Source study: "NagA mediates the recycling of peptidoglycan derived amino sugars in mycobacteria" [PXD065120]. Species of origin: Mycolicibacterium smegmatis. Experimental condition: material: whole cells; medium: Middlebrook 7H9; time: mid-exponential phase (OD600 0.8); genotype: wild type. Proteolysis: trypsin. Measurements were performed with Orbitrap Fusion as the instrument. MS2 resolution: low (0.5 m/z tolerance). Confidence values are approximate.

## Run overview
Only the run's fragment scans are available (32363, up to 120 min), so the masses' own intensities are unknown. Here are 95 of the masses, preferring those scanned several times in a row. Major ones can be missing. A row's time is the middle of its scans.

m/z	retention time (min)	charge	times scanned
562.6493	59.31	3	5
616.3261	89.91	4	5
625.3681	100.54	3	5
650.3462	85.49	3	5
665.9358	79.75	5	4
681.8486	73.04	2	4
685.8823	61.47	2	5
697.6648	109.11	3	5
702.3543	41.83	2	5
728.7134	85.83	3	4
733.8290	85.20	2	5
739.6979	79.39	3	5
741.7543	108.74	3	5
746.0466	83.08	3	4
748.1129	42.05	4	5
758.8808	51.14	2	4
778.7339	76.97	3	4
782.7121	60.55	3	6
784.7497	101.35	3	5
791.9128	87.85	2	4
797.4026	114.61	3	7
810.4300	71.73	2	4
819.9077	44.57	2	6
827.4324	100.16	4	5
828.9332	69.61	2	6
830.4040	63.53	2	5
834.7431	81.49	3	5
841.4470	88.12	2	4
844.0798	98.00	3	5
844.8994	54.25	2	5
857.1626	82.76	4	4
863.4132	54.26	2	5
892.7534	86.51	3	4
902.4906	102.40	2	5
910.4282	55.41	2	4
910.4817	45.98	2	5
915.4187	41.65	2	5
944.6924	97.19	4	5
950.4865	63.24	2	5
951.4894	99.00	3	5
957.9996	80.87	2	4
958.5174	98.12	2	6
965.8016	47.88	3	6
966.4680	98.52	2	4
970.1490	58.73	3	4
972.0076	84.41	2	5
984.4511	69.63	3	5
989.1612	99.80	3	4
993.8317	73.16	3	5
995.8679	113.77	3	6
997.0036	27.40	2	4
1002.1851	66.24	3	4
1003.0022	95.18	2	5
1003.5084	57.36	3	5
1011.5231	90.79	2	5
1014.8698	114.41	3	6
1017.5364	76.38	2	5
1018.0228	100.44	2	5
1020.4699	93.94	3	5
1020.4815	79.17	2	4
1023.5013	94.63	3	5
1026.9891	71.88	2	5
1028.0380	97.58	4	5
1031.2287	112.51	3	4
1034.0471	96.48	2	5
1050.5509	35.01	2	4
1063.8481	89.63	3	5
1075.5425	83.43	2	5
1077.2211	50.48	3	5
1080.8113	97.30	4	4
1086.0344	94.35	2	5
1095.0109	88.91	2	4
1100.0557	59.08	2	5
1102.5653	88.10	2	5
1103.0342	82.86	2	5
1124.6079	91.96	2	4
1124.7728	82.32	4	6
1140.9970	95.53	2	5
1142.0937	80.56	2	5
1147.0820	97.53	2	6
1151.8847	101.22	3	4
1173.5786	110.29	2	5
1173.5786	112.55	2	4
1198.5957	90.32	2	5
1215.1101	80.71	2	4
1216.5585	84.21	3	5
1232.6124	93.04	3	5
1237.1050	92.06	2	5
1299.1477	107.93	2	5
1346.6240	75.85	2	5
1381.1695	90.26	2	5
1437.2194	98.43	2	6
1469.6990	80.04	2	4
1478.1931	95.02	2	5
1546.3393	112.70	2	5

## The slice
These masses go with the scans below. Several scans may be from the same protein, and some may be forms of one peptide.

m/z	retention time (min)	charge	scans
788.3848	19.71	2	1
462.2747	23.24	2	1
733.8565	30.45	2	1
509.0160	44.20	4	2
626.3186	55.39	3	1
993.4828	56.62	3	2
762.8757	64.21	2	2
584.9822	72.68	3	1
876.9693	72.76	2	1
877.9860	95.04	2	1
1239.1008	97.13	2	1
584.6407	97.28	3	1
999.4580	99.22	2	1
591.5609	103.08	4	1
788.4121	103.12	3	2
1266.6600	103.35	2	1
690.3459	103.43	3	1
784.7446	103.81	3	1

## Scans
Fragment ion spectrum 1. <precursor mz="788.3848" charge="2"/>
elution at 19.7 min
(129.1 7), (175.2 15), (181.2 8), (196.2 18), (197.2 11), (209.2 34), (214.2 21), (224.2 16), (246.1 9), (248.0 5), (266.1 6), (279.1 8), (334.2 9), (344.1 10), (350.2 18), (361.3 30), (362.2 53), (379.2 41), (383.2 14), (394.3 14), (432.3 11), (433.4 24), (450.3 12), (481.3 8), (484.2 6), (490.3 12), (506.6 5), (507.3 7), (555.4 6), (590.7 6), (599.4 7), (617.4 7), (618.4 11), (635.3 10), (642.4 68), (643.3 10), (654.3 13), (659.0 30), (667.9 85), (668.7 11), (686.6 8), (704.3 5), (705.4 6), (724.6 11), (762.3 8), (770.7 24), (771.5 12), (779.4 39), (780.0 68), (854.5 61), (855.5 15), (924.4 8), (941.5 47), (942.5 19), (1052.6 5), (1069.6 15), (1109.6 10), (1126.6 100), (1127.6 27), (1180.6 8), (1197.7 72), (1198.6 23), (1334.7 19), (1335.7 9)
Peptide matches:
1) QIHAGQSPDSATHAR (almost certain, 99%)
Source protein: O-acetylhomoserine sulfhydrylase (MSMEG_1652, A0QSZ1)
Peak assignments:
175.2,y1
246.1,y2
383.2,y3
484.2,y4
555.4,y5
642.4,y6
854.5,y8
941.5,y9
1069.6,y10
1126.6,y11
1197.7,y12
599.4,y12++
1334.7,y13
667.9,y13++
724.6,y14++
450.3,b4
507.3,b5
635.3,b6
1052.6,y10-NH3
1109.6,y11-NH3
1180.6,y12-NH3
659.0,y13-H2O++
224.2,b2-H2O
361.3,b3-H2O
362.2,b3-NH3
432.3,b4-H2O
433.4,b4-NH3
490.3,b5-NH3
617.4,b6-H2O
618.4,b6-NH3
704.3,b7-H2O
705.4,b7-NH3
214.2,a2
379.2,b3 or y7++
779.4,precursor-H2O++
643.3,y6 isotope
855.5,y8 isotope
942.5,y9 isotope
1127.6,y11 isotope
1198.6,y12 isotope
1335.7,y13 isotope

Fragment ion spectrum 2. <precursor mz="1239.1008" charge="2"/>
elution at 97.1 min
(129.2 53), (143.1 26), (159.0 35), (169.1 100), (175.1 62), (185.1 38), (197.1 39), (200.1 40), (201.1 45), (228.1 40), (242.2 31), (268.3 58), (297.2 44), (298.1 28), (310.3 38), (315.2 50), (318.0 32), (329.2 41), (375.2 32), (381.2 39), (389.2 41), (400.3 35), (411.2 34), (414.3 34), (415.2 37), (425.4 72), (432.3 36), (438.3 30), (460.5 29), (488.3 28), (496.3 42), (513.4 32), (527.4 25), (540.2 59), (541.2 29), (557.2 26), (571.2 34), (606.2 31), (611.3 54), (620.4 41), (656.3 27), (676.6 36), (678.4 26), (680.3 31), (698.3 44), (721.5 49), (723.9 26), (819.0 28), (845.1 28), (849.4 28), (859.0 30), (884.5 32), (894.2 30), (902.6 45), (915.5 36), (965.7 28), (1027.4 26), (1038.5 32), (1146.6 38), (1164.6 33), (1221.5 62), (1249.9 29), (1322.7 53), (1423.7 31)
Peptide matches:
1) APVLDDSWVATTGEWQTSTSGLR (almost certain, 99%)
Source protein: Dihydrofolate reductase (folA, I7FC10)
Peak assignments:
175.1,y1
432.3,y4
620.4,y6
721.5,y7
849.4,y8
1164.6,y10
1221.5,y11
1322.7,y12
1423.7,y13
169.1,b2
268.3,b3
381.2,b4
496.3,b5
611.3,b6
698.3,b7
884.5,b8
159.0,W immonium

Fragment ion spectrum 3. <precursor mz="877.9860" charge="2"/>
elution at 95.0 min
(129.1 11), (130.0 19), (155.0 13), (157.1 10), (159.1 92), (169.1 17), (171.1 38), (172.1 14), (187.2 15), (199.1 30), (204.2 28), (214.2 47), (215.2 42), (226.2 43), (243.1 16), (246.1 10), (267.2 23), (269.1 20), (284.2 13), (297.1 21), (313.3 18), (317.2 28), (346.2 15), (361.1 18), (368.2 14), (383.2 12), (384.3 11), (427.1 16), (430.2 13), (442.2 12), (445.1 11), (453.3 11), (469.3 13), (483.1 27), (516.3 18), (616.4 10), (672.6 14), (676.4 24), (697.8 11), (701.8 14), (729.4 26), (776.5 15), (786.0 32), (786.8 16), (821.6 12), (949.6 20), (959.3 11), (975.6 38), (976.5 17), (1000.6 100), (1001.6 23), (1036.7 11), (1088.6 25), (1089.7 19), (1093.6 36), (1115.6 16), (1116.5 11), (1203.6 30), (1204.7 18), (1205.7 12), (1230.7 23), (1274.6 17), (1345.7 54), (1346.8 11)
Peptide matches:
1) IAPGAAADLVTVSLDSVR (highly likely, 90%)
Source protein: Formiminoglutamate deiminase (hutF, A0QRN5)
Peak assignments:
361.1,y3
676.4,y6
975.6,y9
1088.6,y10
1203.6,y11
1274.6,y12
1345.7,y13
786.0,y16++
821.6,y17++
453.3,a6
157.1,a2 or y1-H2O
976.5,y9 isotope
1089.7,y10 isotope
1204.7,y11 isotope
1346.8,y13 isotope

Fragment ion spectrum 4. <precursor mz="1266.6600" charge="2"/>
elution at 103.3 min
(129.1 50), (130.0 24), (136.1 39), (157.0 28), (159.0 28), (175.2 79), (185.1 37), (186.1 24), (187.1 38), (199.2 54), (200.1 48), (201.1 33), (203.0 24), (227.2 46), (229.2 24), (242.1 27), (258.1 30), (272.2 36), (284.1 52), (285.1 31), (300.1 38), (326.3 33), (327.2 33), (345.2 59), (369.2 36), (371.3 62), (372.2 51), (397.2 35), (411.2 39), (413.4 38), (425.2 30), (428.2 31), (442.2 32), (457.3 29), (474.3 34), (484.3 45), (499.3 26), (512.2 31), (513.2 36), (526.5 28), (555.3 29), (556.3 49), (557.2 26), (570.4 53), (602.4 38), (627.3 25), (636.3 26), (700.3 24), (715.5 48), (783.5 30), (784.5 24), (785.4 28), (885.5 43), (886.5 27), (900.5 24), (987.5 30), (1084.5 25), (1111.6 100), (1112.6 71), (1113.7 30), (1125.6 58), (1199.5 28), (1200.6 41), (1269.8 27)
Peptide matches:
1) ITLLDTC(cam)YLTGGVGQELQGPQLR (about even, 60%)
Source protein: Formiminoglutamate deiminase (hutF, A0QRN5), if the peptide is right
Peak assignments:
175.2,y1
513.2,y4
570.4,y5
1125.6,y10
556.3,b5
157.0,y1-H2O
187.1,a2
300.1,a3
136.1,Y immonium

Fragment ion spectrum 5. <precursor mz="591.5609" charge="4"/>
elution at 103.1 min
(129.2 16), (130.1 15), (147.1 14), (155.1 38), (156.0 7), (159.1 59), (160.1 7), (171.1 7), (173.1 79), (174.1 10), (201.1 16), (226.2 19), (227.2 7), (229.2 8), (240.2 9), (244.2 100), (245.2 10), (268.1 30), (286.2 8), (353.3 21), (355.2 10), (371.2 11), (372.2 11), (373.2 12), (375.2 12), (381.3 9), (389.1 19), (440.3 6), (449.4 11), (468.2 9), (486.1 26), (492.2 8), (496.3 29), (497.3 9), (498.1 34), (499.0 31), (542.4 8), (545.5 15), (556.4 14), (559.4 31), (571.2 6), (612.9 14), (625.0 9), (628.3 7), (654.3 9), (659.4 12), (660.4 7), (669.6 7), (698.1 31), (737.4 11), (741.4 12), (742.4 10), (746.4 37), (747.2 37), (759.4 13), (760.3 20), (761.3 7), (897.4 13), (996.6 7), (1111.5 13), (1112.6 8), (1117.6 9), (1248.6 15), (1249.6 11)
Peptide matches:
1) SIWSDLGLPGLIDVHTHFMPK (almost certain, 99%)
Source protein: Amidohydrolase 2 (MSMEI_0612, I7FDU9)
Peak assignments:
147.1,y1
244.2,y2
375.2,y3
659.4,y5
760.3,y6
897.4,y7
449.4,y7++
996.6,y8
1111.5,y9
556.4,y9++
612.9,y10++
669.6,y11++
698.1,y12++
746.4,y13++
498.1,y13+++
201.1,b2
759.4,b7
129.2,y1-H2O
226.2,y2-H2O
737.4,y13-H2O++
571.2,b5-H2O
741.4,b7-H2O
173.1,a2
159.1,W immonium
761.3,y6 isotope
1112.6,y9 isotope

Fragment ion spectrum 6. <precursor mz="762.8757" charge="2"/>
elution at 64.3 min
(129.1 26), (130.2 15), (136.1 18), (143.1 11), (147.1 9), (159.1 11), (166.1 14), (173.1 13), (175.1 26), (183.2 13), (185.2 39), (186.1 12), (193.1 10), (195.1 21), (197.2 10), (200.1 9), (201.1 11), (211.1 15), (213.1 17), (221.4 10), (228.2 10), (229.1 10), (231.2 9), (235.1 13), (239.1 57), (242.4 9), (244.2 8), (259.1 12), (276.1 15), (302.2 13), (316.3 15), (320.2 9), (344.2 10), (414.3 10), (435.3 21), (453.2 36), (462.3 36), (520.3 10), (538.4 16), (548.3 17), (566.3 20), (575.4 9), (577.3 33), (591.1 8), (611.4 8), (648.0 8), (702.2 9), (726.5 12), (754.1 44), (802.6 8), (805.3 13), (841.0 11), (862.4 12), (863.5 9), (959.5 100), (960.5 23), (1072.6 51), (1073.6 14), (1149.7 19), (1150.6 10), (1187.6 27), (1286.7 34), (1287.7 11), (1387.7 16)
Peptide matches:
1) HTVDLPGIDDTWR (almost certain, 99%)
Source protein: Amidohydrolase 2 (MSMEI_0612, I7FDU9)
Peak assignments:
175.1,y1
462.3,y3
577.3,y4
805.3,y6
862.4,y7
959.5,y8
1072.6,y9
1187.6,y10
1286.7,y11
1387.7,y12
239.1,b2
453.2,b4
566.3,b5
320.2,b3-H2O
435.3,b4-H2O
548.3,b5-H2O
211.1,a2
538.4,a5
754.1,precursor-H2O++
159.1,W immonium
960.5,y8 isotope
1073.6,y9 isotope
1287.7,y11 isotope

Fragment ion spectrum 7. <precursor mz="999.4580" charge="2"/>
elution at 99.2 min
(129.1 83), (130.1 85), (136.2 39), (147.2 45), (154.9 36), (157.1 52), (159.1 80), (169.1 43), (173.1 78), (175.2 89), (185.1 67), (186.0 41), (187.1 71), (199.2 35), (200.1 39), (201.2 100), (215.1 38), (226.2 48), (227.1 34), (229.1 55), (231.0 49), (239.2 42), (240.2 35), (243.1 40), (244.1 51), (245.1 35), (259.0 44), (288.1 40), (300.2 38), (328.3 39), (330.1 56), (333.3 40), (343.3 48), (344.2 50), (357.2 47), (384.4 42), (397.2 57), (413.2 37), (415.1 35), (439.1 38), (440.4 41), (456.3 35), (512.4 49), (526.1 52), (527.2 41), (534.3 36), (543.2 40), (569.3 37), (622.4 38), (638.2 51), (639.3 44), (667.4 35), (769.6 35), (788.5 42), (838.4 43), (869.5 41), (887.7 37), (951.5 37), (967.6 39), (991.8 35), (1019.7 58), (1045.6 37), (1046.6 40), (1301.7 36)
Peptide matches:
1) LDDDSPADAFLAEAQTYR (highly likely, 90%)
Source protein: RNA polymerase sigma factor (sigG, I7FCQ7)
Peak assignments:
175.2,y1
439.1,y3
638.2,y5
838.4,y7
951.5,y8
229.1,b2
344.2,b3
157.1,y1-H2O
201.2,a2
136.2,Y immonium

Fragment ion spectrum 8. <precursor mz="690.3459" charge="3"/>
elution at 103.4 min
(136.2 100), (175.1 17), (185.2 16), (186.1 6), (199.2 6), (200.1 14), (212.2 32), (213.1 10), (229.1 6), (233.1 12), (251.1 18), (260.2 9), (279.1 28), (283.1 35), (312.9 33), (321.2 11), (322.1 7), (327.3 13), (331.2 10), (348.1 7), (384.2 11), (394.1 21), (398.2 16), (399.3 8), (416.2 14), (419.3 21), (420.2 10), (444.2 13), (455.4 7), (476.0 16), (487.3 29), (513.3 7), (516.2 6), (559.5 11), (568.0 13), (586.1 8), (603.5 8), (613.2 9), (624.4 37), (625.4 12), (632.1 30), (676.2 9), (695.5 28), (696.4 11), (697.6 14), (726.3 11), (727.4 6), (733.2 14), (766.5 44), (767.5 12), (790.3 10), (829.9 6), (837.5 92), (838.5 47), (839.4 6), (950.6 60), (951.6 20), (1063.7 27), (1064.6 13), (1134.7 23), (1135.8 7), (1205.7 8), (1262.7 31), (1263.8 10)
Peptide matches:
1) YDDPNAMGAALIAAAHAAGIR (almost certain, 99%)
Source protein: Formiminoglutamate deiminase (hutF, A0QRN5)
Peak assignments:
175.1,y1
416.2,y4
487.3,y5
624.4,y6
312.9,y6++
695.5,y7
348.1,y7++
766.5,y8
837.5,y9
419.3,y9++
950.6,y10
476.0,y10++
1063.7,y11
1134.7,y12
568.0,y12++
1205.7,y13
603.5,y13++
1262.7,y14
632.1,y14++
697.6,y15++
733.2,y16++
279.1,b2
394.1,b3
676.2,b6
327.3,y3-H2O
398.2,y4-H2O
251.1,a2
790.3,b7-NH3 or y17++
136.2,Y immonium
625.4,y6 isotope
696.4,y7 isotope
767.5,y8 isotope
951.6,y10 isotope
1064.6,y11 isotope
1135.8,y12 isotope
1263.8,y14 isotope

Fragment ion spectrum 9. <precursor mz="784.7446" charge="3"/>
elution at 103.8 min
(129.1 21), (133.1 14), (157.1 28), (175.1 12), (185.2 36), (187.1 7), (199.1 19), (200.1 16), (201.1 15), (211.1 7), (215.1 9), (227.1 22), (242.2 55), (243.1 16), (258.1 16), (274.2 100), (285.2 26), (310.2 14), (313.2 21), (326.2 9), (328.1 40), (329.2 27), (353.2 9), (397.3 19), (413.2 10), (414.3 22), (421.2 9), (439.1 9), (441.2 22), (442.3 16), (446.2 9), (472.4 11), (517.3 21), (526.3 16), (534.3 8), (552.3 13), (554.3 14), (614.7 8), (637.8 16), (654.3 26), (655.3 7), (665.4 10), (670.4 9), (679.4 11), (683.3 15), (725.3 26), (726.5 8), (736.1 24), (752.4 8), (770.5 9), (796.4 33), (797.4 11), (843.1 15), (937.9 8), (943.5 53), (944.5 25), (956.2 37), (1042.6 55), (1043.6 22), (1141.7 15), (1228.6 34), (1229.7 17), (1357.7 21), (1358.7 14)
Peptide matches:
1) LAGAEPETLLESVVFAAHAGDVR (almost certain, 99%)
Source protein: Formiminoglutamate deiminase (hutF, A0QRN5)
Peak assignments:
175.1,y1
274.2,y2
446.2,y4
517.3,y5
654.3,y6
328.1,y6++
725.3,y7
796.4,y8
943.5,y9
472.4,y9++
1042.6,y10
1141.7,y11
1228.6,y12
614.7,y12++
1357.7,y13
679.4,y13++
736.1,y14++
843.1,y16++
956.2,y18++
637.8,y18+++
185.2,b2
242.2,b3
313.2,b4
670.4,y13-H2O++
285.2,a4
414.3,a5
655.3,y6 isotope
726.5,y7 isotope
797.4,y8 isotope
944.5,y9 isotope
1043.6,y10 isotope
1229.7,y12 isotope
1358.7,y13 isotope

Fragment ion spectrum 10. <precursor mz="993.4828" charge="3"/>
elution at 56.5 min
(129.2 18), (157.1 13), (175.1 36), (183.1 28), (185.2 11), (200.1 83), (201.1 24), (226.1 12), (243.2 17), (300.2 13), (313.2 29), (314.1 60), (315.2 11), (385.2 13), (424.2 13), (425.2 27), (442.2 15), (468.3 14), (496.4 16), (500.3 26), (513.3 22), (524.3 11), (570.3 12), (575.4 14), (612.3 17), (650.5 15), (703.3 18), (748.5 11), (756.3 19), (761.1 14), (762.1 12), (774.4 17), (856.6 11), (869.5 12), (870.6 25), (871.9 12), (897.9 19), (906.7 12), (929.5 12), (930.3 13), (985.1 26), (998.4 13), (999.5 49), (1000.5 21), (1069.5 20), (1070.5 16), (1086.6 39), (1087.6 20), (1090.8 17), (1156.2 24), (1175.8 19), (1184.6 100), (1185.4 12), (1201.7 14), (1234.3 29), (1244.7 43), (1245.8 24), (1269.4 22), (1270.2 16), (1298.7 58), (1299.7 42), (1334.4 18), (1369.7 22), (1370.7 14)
Peptide matches:
1) AQLEAVGPNEDDKIEAPDSPQAQATLDR (almost certain, 99%)
Source protein: RNA polymerase sigma factor (sigG, I7FCQ7)
Peak assignments:
175.1,y1
575.4,y5
703.3,y6
774.4,y7
999.5,y9
500.3,y9++
1086.6,y10
1201.7,y11
1298.7,y12
1369.7,y13
870.6,y16++
1269.4,y24++
200.1,b2
313.2,b3
442.2,b4
513.3,b5
612.3,b6
385.2,y3-H2O
1069.5,y10-NH3
183.1,b2-NH3
424.2,b4-H2O
425.2,b4-NH3
157.1,y1-H2O or b3++
1000.5,y9 isotope
1070.5,y10-NH3 isotope
1087.6,y10 isotope
1299.7,y12 isotope
1370.7,y13 isotope

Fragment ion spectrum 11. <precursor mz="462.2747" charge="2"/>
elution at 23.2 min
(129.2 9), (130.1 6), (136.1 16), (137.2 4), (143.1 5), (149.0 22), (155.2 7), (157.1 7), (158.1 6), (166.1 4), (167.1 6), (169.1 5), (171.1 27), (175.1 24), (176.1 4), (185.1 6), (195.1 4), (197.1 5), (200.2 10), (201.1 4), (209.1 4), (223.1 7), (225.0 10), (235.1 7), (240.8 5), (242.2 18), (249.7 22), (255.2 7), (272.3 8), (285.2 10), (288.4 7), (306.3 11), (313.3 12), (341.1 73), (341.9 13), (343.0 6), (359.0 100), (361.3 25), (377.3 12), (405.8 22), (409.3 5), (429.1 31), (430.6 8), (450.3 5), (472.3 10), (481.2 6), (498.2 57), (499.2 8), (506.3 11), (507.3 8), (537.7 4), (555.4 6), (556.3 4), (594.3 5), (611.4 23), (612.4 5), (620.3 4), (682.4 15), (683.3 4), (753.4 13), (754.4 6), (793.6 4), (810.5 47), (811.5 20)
Peptide matches:
1) IGAAIHSVR (almost certain, 99%)
Source protein: Formiminoglutamate deiminase (hutF, A0QRN5)
Peak assignments:
175.1,y1
361.3,y3
498.2,y4
249.7,y4++
611.4,y5
306.3,y5++
682.4,y6
753.4,y7
377.3,y7++
810.5,y8
405.8,y8++
171.1,b2
242.2,b3
313.3,b4
157.1,y1-H2O
481.2,y4-NH3
594.3,y5-NH3
143.1,a2
285.2,a4
499.2,y4 isotope
612.4,y5 isotope
683.3,y6 isotope
754.4,y7 isotope
811.5,y8 isotope

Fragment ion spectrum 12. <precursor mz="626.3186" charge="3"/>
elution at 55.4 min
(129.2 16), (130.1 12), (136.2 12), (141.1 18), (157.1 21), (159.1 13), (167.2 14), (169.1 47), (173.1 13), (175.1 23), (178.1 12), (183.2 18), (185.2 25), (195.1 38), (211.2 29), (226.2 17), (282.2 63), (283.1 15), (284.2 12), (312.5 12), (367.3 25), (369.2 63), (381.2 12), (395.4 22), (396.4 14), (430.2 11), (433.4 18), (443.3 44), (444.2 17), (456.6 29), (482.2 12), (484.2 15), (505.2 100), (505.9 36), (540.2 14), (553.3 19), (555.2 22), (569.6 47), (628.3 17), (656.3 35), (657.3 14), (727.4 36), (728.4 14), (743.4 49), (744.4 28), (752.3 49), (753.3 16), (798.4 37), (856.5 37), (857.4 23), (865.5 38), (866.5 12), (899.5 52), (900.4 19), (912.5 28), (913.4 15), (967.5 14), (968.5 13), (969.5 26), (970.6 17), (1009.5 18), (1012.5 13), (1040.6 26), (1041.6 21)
Peptide matches:
1) GHWTAAQLLTAATADGHR (almost certain, 99%)
Source protein: Formiminoglutamate deiminase (hutF, A0QRN5)
Peak assignments:
175.1,y1
369.2,y3
185.2,y3++
484.2,y4
555.2,y5
656.3,y6
727.4,y7
798.4,y8
899.5,y9
1012.5,y10
195.1,b2
381.2,b3
482.2,b4
553.3,b5
752.3,b7
865.5,b8
433.4,b8++
167.2,a2
159.1,W immonium
657.3,y6 isotope
728.4,y7 isotope
753.3,b7 isotope
866.5,b8 isotope
900.4,y9 isotope

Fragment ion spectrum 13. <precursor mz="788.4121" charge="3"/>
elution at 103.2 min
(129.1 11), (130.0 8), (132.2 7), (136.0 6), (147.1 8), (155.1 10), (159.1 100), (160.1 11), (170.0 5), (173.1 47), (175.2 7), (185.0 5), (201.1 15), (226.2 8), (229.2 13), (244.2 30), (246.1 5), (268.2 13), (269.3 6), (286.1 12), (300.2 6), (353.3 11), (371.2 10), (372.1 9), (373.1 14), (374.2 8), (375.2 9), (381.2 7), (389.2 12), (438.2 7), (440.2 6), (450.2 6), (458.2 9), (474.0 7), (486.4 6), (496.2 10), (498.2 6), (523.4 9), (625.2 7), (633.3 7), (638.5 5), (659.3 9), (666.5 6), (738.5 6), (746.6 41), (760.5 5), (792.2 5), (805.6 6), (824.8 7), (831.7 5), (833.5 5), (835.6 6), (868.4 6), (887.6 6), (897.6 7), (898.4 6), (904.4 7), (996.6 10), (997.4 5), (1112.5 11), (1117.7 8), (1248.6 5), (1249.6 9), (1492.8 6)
The same neutral mass as scan 5, in a different charge state and at about the same time. The peaks in common include scan 5's y1, y2, y3, y5, y6, y7, y8 and y13++.
Peptide matches:
1) SIWSDLGLPGLIDVHTHFMPK (almost certain, 99%)
Source protein: Amidohydrolase 2 (MSMEI_0612, I7FDU9)
Peak assignments:
147.1,y1
244.2,y2
375.2,y3
659.3,y5
760.5,y6
897.6,y7
996.6,y8
746.6,y13++
831.7,y15++
201.1,b2
129.1,y1-H2O
226.2,y2-H2O
173.1,a2
159.1,W immonium

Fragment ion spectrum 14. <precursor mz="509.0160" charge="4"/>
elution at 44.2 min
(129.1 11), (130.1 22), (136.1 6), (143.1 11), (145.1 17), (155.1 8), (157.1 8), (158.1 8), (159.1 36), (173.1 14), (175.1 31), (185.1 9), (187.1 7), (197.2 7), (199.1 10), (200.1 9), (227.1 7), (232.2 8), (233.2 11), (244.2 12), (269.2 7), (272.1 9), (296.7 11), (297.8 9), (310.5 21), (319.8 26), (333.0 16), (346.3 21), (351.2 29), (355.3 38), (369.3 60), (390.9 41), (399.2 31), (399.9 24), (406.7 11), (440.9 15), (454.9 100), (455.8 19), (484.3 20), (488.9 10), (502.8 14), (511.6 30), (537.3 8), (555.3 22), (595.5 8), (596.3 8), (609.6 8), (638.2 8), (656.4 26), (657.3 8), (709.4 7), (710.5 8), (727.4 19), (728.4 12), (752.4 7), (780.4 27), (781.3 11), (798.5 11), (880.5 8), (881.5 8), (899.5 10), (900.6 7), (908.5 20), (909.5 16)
Compared with scan 12, the neutral mass is about 156.10 Da heavier. The peaks in common include scan 12's y3, y3++, y4, y5, y6, y7, y8 and y9. Moved by the same mass, divided by the ion's charge: that scan's b2 to 351.2 (b3 here), b3 to 537.3 (b4 here), b7 to 908.5 (b8 here), b8++ to 511.6 (b9++ here).
Peptide matches:
1) RGHWTAAQLLTAATADGHR (almost certain, 99%)
Source protein: Formiminoglutamate deiminase (hutF, A0QRN5)
Peak assignments:
175.1,y1
369.3,y3
185.1,y3++
484.3,y4
555.3,y5
656.4,y6
727.4,y7
798.5,y8
399.9,y8++
899.5,y9
351.2,b3
537.3,b4
319.8,b5++
355.3,b6++
390.9,b7++
908.5,b8
454.9,b8++
511.6,b9++
710.5,y7-NH3
197.2,b2-NH3
129.1,a1
752.4,a7
880.5,a8
638.2,b5 or y6-H2O
780.4,b7 or y8-H2O
159.1,W immonium
657.3,y6 isotope
728.4,y7 isotope
900.6,y9 isotope

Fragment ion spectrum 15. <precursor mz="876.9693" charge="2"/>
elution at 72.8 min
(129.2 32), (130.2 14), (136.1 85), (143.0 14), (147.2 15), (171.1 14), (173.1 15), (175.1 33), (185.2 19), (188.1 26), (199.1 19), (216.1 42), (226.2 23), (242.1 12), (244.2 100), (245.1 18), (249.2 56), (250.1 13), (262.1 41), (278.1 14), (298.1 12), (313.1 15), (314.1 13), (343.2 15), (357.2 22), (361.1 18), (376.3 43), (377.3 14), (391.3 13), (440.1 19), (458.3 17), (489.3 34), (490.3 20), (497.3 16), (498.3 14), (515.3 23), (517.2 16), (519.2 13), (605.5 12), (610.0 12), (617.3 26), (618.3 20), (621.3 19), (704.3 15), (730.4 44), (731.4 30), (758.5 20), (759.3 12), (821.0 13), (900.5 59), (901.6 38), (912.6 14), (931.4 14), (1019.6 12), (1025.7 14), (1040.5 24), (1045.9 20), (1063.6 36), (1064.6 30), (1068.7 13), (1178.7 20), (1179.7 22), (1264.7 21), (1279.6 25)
Peptide matches:
1) LYGGTYNLLHYTLPK (almost certain, 98%)
Source protein: O-acetylhomoserine sulfhydrylase (MSMEG_1652, A0QSZ1)
Peak assignments:
147.2,y1
244.2,y2
357.2,y3
458.3,y4
621.3,y5
758.5,y6
391.3,b4
129.2,y1-H2O
226.2,y2-H2O
249.2,a2
136.1,Y immonium
759.3,y6 isotope

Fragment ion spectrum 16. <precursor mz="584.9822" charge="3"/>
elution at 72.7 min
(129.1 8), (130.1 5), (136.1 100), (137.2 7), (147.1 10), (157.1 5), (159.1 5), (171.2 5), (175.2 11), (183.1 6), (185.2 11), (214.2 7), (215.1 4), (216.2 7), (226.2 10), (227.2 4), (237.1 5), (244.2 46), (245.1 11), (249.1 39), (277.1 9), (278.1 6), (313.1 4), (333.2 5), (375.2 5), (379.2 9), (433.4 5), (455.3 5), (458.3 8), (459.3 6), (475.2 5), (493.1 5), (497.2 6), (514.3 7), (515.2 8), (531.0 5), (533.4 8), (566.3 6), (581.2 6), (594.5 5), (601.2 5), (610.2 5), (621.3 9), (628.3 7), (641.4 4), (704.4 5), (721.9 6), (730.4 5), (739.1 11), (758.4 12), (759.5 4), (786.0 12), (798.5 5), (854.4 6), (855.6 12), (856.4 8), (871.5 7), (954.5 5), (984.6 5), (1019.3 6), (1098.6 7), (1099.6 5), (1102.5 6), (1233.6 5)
Same neutral mass as scan 15, in a different charge state and at about the same time. Recurring here: scan 15's y1, y2, y4, y5 and y6.
Peptide matches:
1) LYGGTYNLLHYTLPK (almost certain, 99%)
Source protein: O-acetylhomoserine sulfhydrylase (MSMEG_1652, A0QSZ1)
Peak assignments:
147.1,y1
244.2,y2
458.3,y4
621.3,y5
758.4,y6
871.5,y7
984.6,y8
1098.6,y9
739.1,y13++
277.1,b2
129.1,y1-H2O
226.2,y2-H2O
249.1,a2
136.1,Y immonium
759.5,y6 isotope
1099.6,y9 isotope

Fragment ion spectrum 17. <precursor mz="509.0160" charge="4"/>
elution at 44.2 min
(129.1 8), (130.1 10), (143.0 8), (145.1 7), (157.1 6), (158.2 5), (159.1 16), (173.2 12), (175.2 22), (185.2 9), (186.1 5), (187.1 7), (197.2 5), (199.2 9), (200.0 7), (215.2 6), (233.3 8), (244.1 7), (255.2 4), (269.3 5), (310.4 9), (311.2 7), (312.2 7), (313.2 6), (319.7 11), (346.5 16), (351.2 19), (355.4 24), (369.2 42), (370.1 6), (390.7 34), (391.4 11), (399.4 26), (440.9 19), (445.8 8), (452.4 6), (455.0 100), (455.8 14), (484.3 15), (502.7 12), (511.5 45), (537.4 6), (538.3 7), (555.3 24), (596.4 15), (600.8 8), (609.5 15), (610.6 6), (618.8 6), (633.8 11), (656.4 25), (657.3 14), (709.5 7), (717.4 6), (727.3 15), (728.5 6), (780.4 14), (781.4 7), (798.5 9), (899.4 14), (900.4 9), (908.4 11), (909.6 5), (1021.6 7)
The same precursor as scan 14 and at about the same time. Shared peaks include that scan's y3, y3++, y4, y5, y6, y7, y8 and y9.
Peptide matches:
1) RGHWTAAQLLTAATADGHR (almost certain, 99%)
Source protein: Formiminoglutamate deiminase (hutF, A0QRN5)
Peak assignments:
175.2,y1
369.2,y3
185.2,y3++
484.3,y4
555.3,y5
656.4,y6
727.3,y7
798.5,y8
899.4,y9
351.2,b3
319.7,b5++
709.5,b6
355.4,b6++
780.4,b7
390.7,b7++
908.4,b8
455.0,b8++
1021.6,b9
511.5,b9++
538.3,y5-NH3
197.2,b2-NH3
609.5,b11-H2O++
129.1,a1
159.1,W immonium
370.1,y3 isotope
657.3,y6 isotope
728.5,y7 isotope
900.4,y9 isotope
909.6,b8 isotope

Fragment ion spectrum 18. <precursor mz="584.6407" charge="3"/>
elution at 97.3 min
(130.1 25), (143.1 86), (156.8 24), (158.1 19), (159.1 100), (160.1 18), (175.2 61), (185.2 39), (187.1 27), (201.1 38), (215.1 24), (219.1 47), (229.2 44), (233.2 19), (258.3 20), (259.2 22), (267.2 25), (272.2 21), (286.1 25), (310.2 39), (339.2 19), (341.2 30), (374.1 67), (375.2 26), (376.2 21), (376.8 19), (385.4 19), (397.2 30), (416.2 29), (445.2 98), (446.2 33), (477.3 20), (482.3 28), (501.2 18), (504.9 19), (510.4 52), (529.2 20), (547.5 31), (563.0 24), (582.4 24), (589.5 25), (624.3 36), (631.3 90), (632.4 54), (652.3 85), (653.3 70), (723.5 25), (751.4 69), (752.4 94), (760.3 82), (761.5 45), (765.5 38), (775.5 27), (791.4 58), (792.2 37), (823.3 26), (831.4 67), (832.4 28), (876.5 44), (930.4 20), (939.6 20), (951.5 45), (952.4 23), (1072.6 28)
Peptide matches:
1) AVPPDSIAAVAEWAAQR (almost certain, 99%)
Source protein: Formiminoglutamate deiminase (hutF, A0QRN5)
Peak assignments:
175.2,y1
374.1,y3
445.2,y4
631.3,y5
760.3,y6
831.4,y7
416.2,y7++
930.4,y8
501.2,y9++
1072.6,y10
791.4,y15++
751.4,b8
158.1,y1-NH3
286.1,y2-NH3
143.1,a2
159.1,W immonium
446.2,y4 isotope
761.5,y6 isotope
832.4,y7 isotope

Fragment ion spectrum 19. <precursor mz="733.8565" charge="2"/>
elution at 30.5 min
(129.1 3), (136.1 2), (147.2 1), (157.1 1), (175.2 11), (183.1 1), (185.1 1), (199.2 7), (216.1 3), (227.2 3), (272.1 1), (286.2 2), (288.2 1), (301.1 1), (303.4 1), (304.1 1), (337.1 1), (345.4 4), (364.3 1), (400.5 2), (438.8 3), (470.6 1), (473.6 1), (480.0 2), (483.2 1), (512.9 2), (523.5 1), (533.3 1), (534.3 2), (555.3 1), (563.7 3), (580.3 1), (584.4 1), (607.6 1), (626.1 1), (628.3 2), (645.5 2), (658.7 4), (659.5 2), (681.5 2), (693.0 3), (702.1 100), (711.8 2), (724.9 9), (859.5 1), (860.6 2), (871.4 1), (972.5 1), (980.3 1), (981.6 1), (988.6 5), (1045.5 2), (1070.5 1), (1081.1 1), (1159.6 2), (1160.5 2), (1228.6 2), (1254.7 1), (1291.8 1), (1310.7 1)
Peptide matches:
1) VGPPSGMAEPGTPNR (highly likely, 90%)
Source protein: Sugar transport protein (MSMEG_3536, A0QY51)
Peak assignments:
175.2,y1
129.1,a2
724.9,precursor-H2O++

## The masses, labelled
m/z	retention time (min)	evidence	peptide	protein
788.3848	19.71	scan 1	QIHAGQSPDSATHAR	O-acetylhomoserine sulfhydrylase (A0QSZ1)
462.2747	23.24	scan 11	IGAAIHSVR	hutF
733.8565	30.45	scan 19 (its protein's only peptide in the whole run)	VGPPSGMAEPGTPNR	Sugar transport protein (A0QY51) (rests on one peptide)
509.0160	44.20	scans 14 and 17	RGHWTAAQLLTAATADGHR	hutF
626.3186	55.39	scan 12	GHWTAAQLLTAATADGHR	hutF
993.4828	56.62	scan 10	AQLEAVGPNEDDKIEAPDSPQAQATLDR	sigG
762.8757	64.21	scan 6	HTVDLPGIDDTWR	Amidohydrolase 2 (I7FDU9)
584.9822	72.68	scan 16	LYGGTYNLLHYTLPK	O-acetylhomoserine sulfhydrylase (A0QSZ1)
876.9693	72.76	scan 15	LYGGTYNLLHYTLPK	O-acetylhomoserine sulfhydrylase (A0QSZ1)
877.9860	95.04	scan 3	IAPGAAADLVTVSLDSVR	hutF
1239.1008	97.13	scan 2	APVLDDSWVATTGEWQTSTSGLR	folA
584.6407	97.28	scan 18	AVPPDSIAAVAEWAAQR	hutF
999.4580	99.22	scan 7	LDDDSPADAFLAEAQTYR	sigG
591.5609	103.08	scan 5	SIWSDLGLPGLIDVHTHFMPK	Amidohydrolase 2 (I7FDU9)
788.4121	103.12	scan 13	SIWSDLGLPGLIDVHTHFMPK	Amidohydrolase 2 (I7FDU9)
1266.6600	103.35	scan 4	ITLLDTC(cam)YLTGGVGQELQGPQLR (uncertain)	hutF, if the peptide is right
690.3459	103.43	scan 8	YDDPNAMGAALIAAAHAAGIR	hutF
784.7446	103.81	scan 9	LAGAEPETLLESVVFAAHAGDVR	hutF

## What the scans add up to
- Scans 1, 15 and 16: 2 peptides of O-acetylhomoserine sulfhydrylase (MSMEG_1652, A0QSZ1). These scans cover residues 16-30 and 115-129 of its 443 residues.
- Scans 3, 8, 9, 11, 12, 14, 17 and 18: 7 peptides of Formiminoglutamate deiminase (hutF, A0QRN5). These scans cover residues 129-149, 196-221, 341-359 and 369-409 of its 443 residues. Scan 4 may belong here too.
- Scans 5, 6 and 13: 2 peptides of Amidohydrolase 2 (MSMEI_0612, I7FDU9). These scans cover residues 10-30 and 266-278 of its 295 residues.
- Scans 7 and 10: 2 peptides of RNA polymerase sigma factor (sigG, I7FCQ7). These scans cover residues 48-65 and 228-255 of its 370 residues.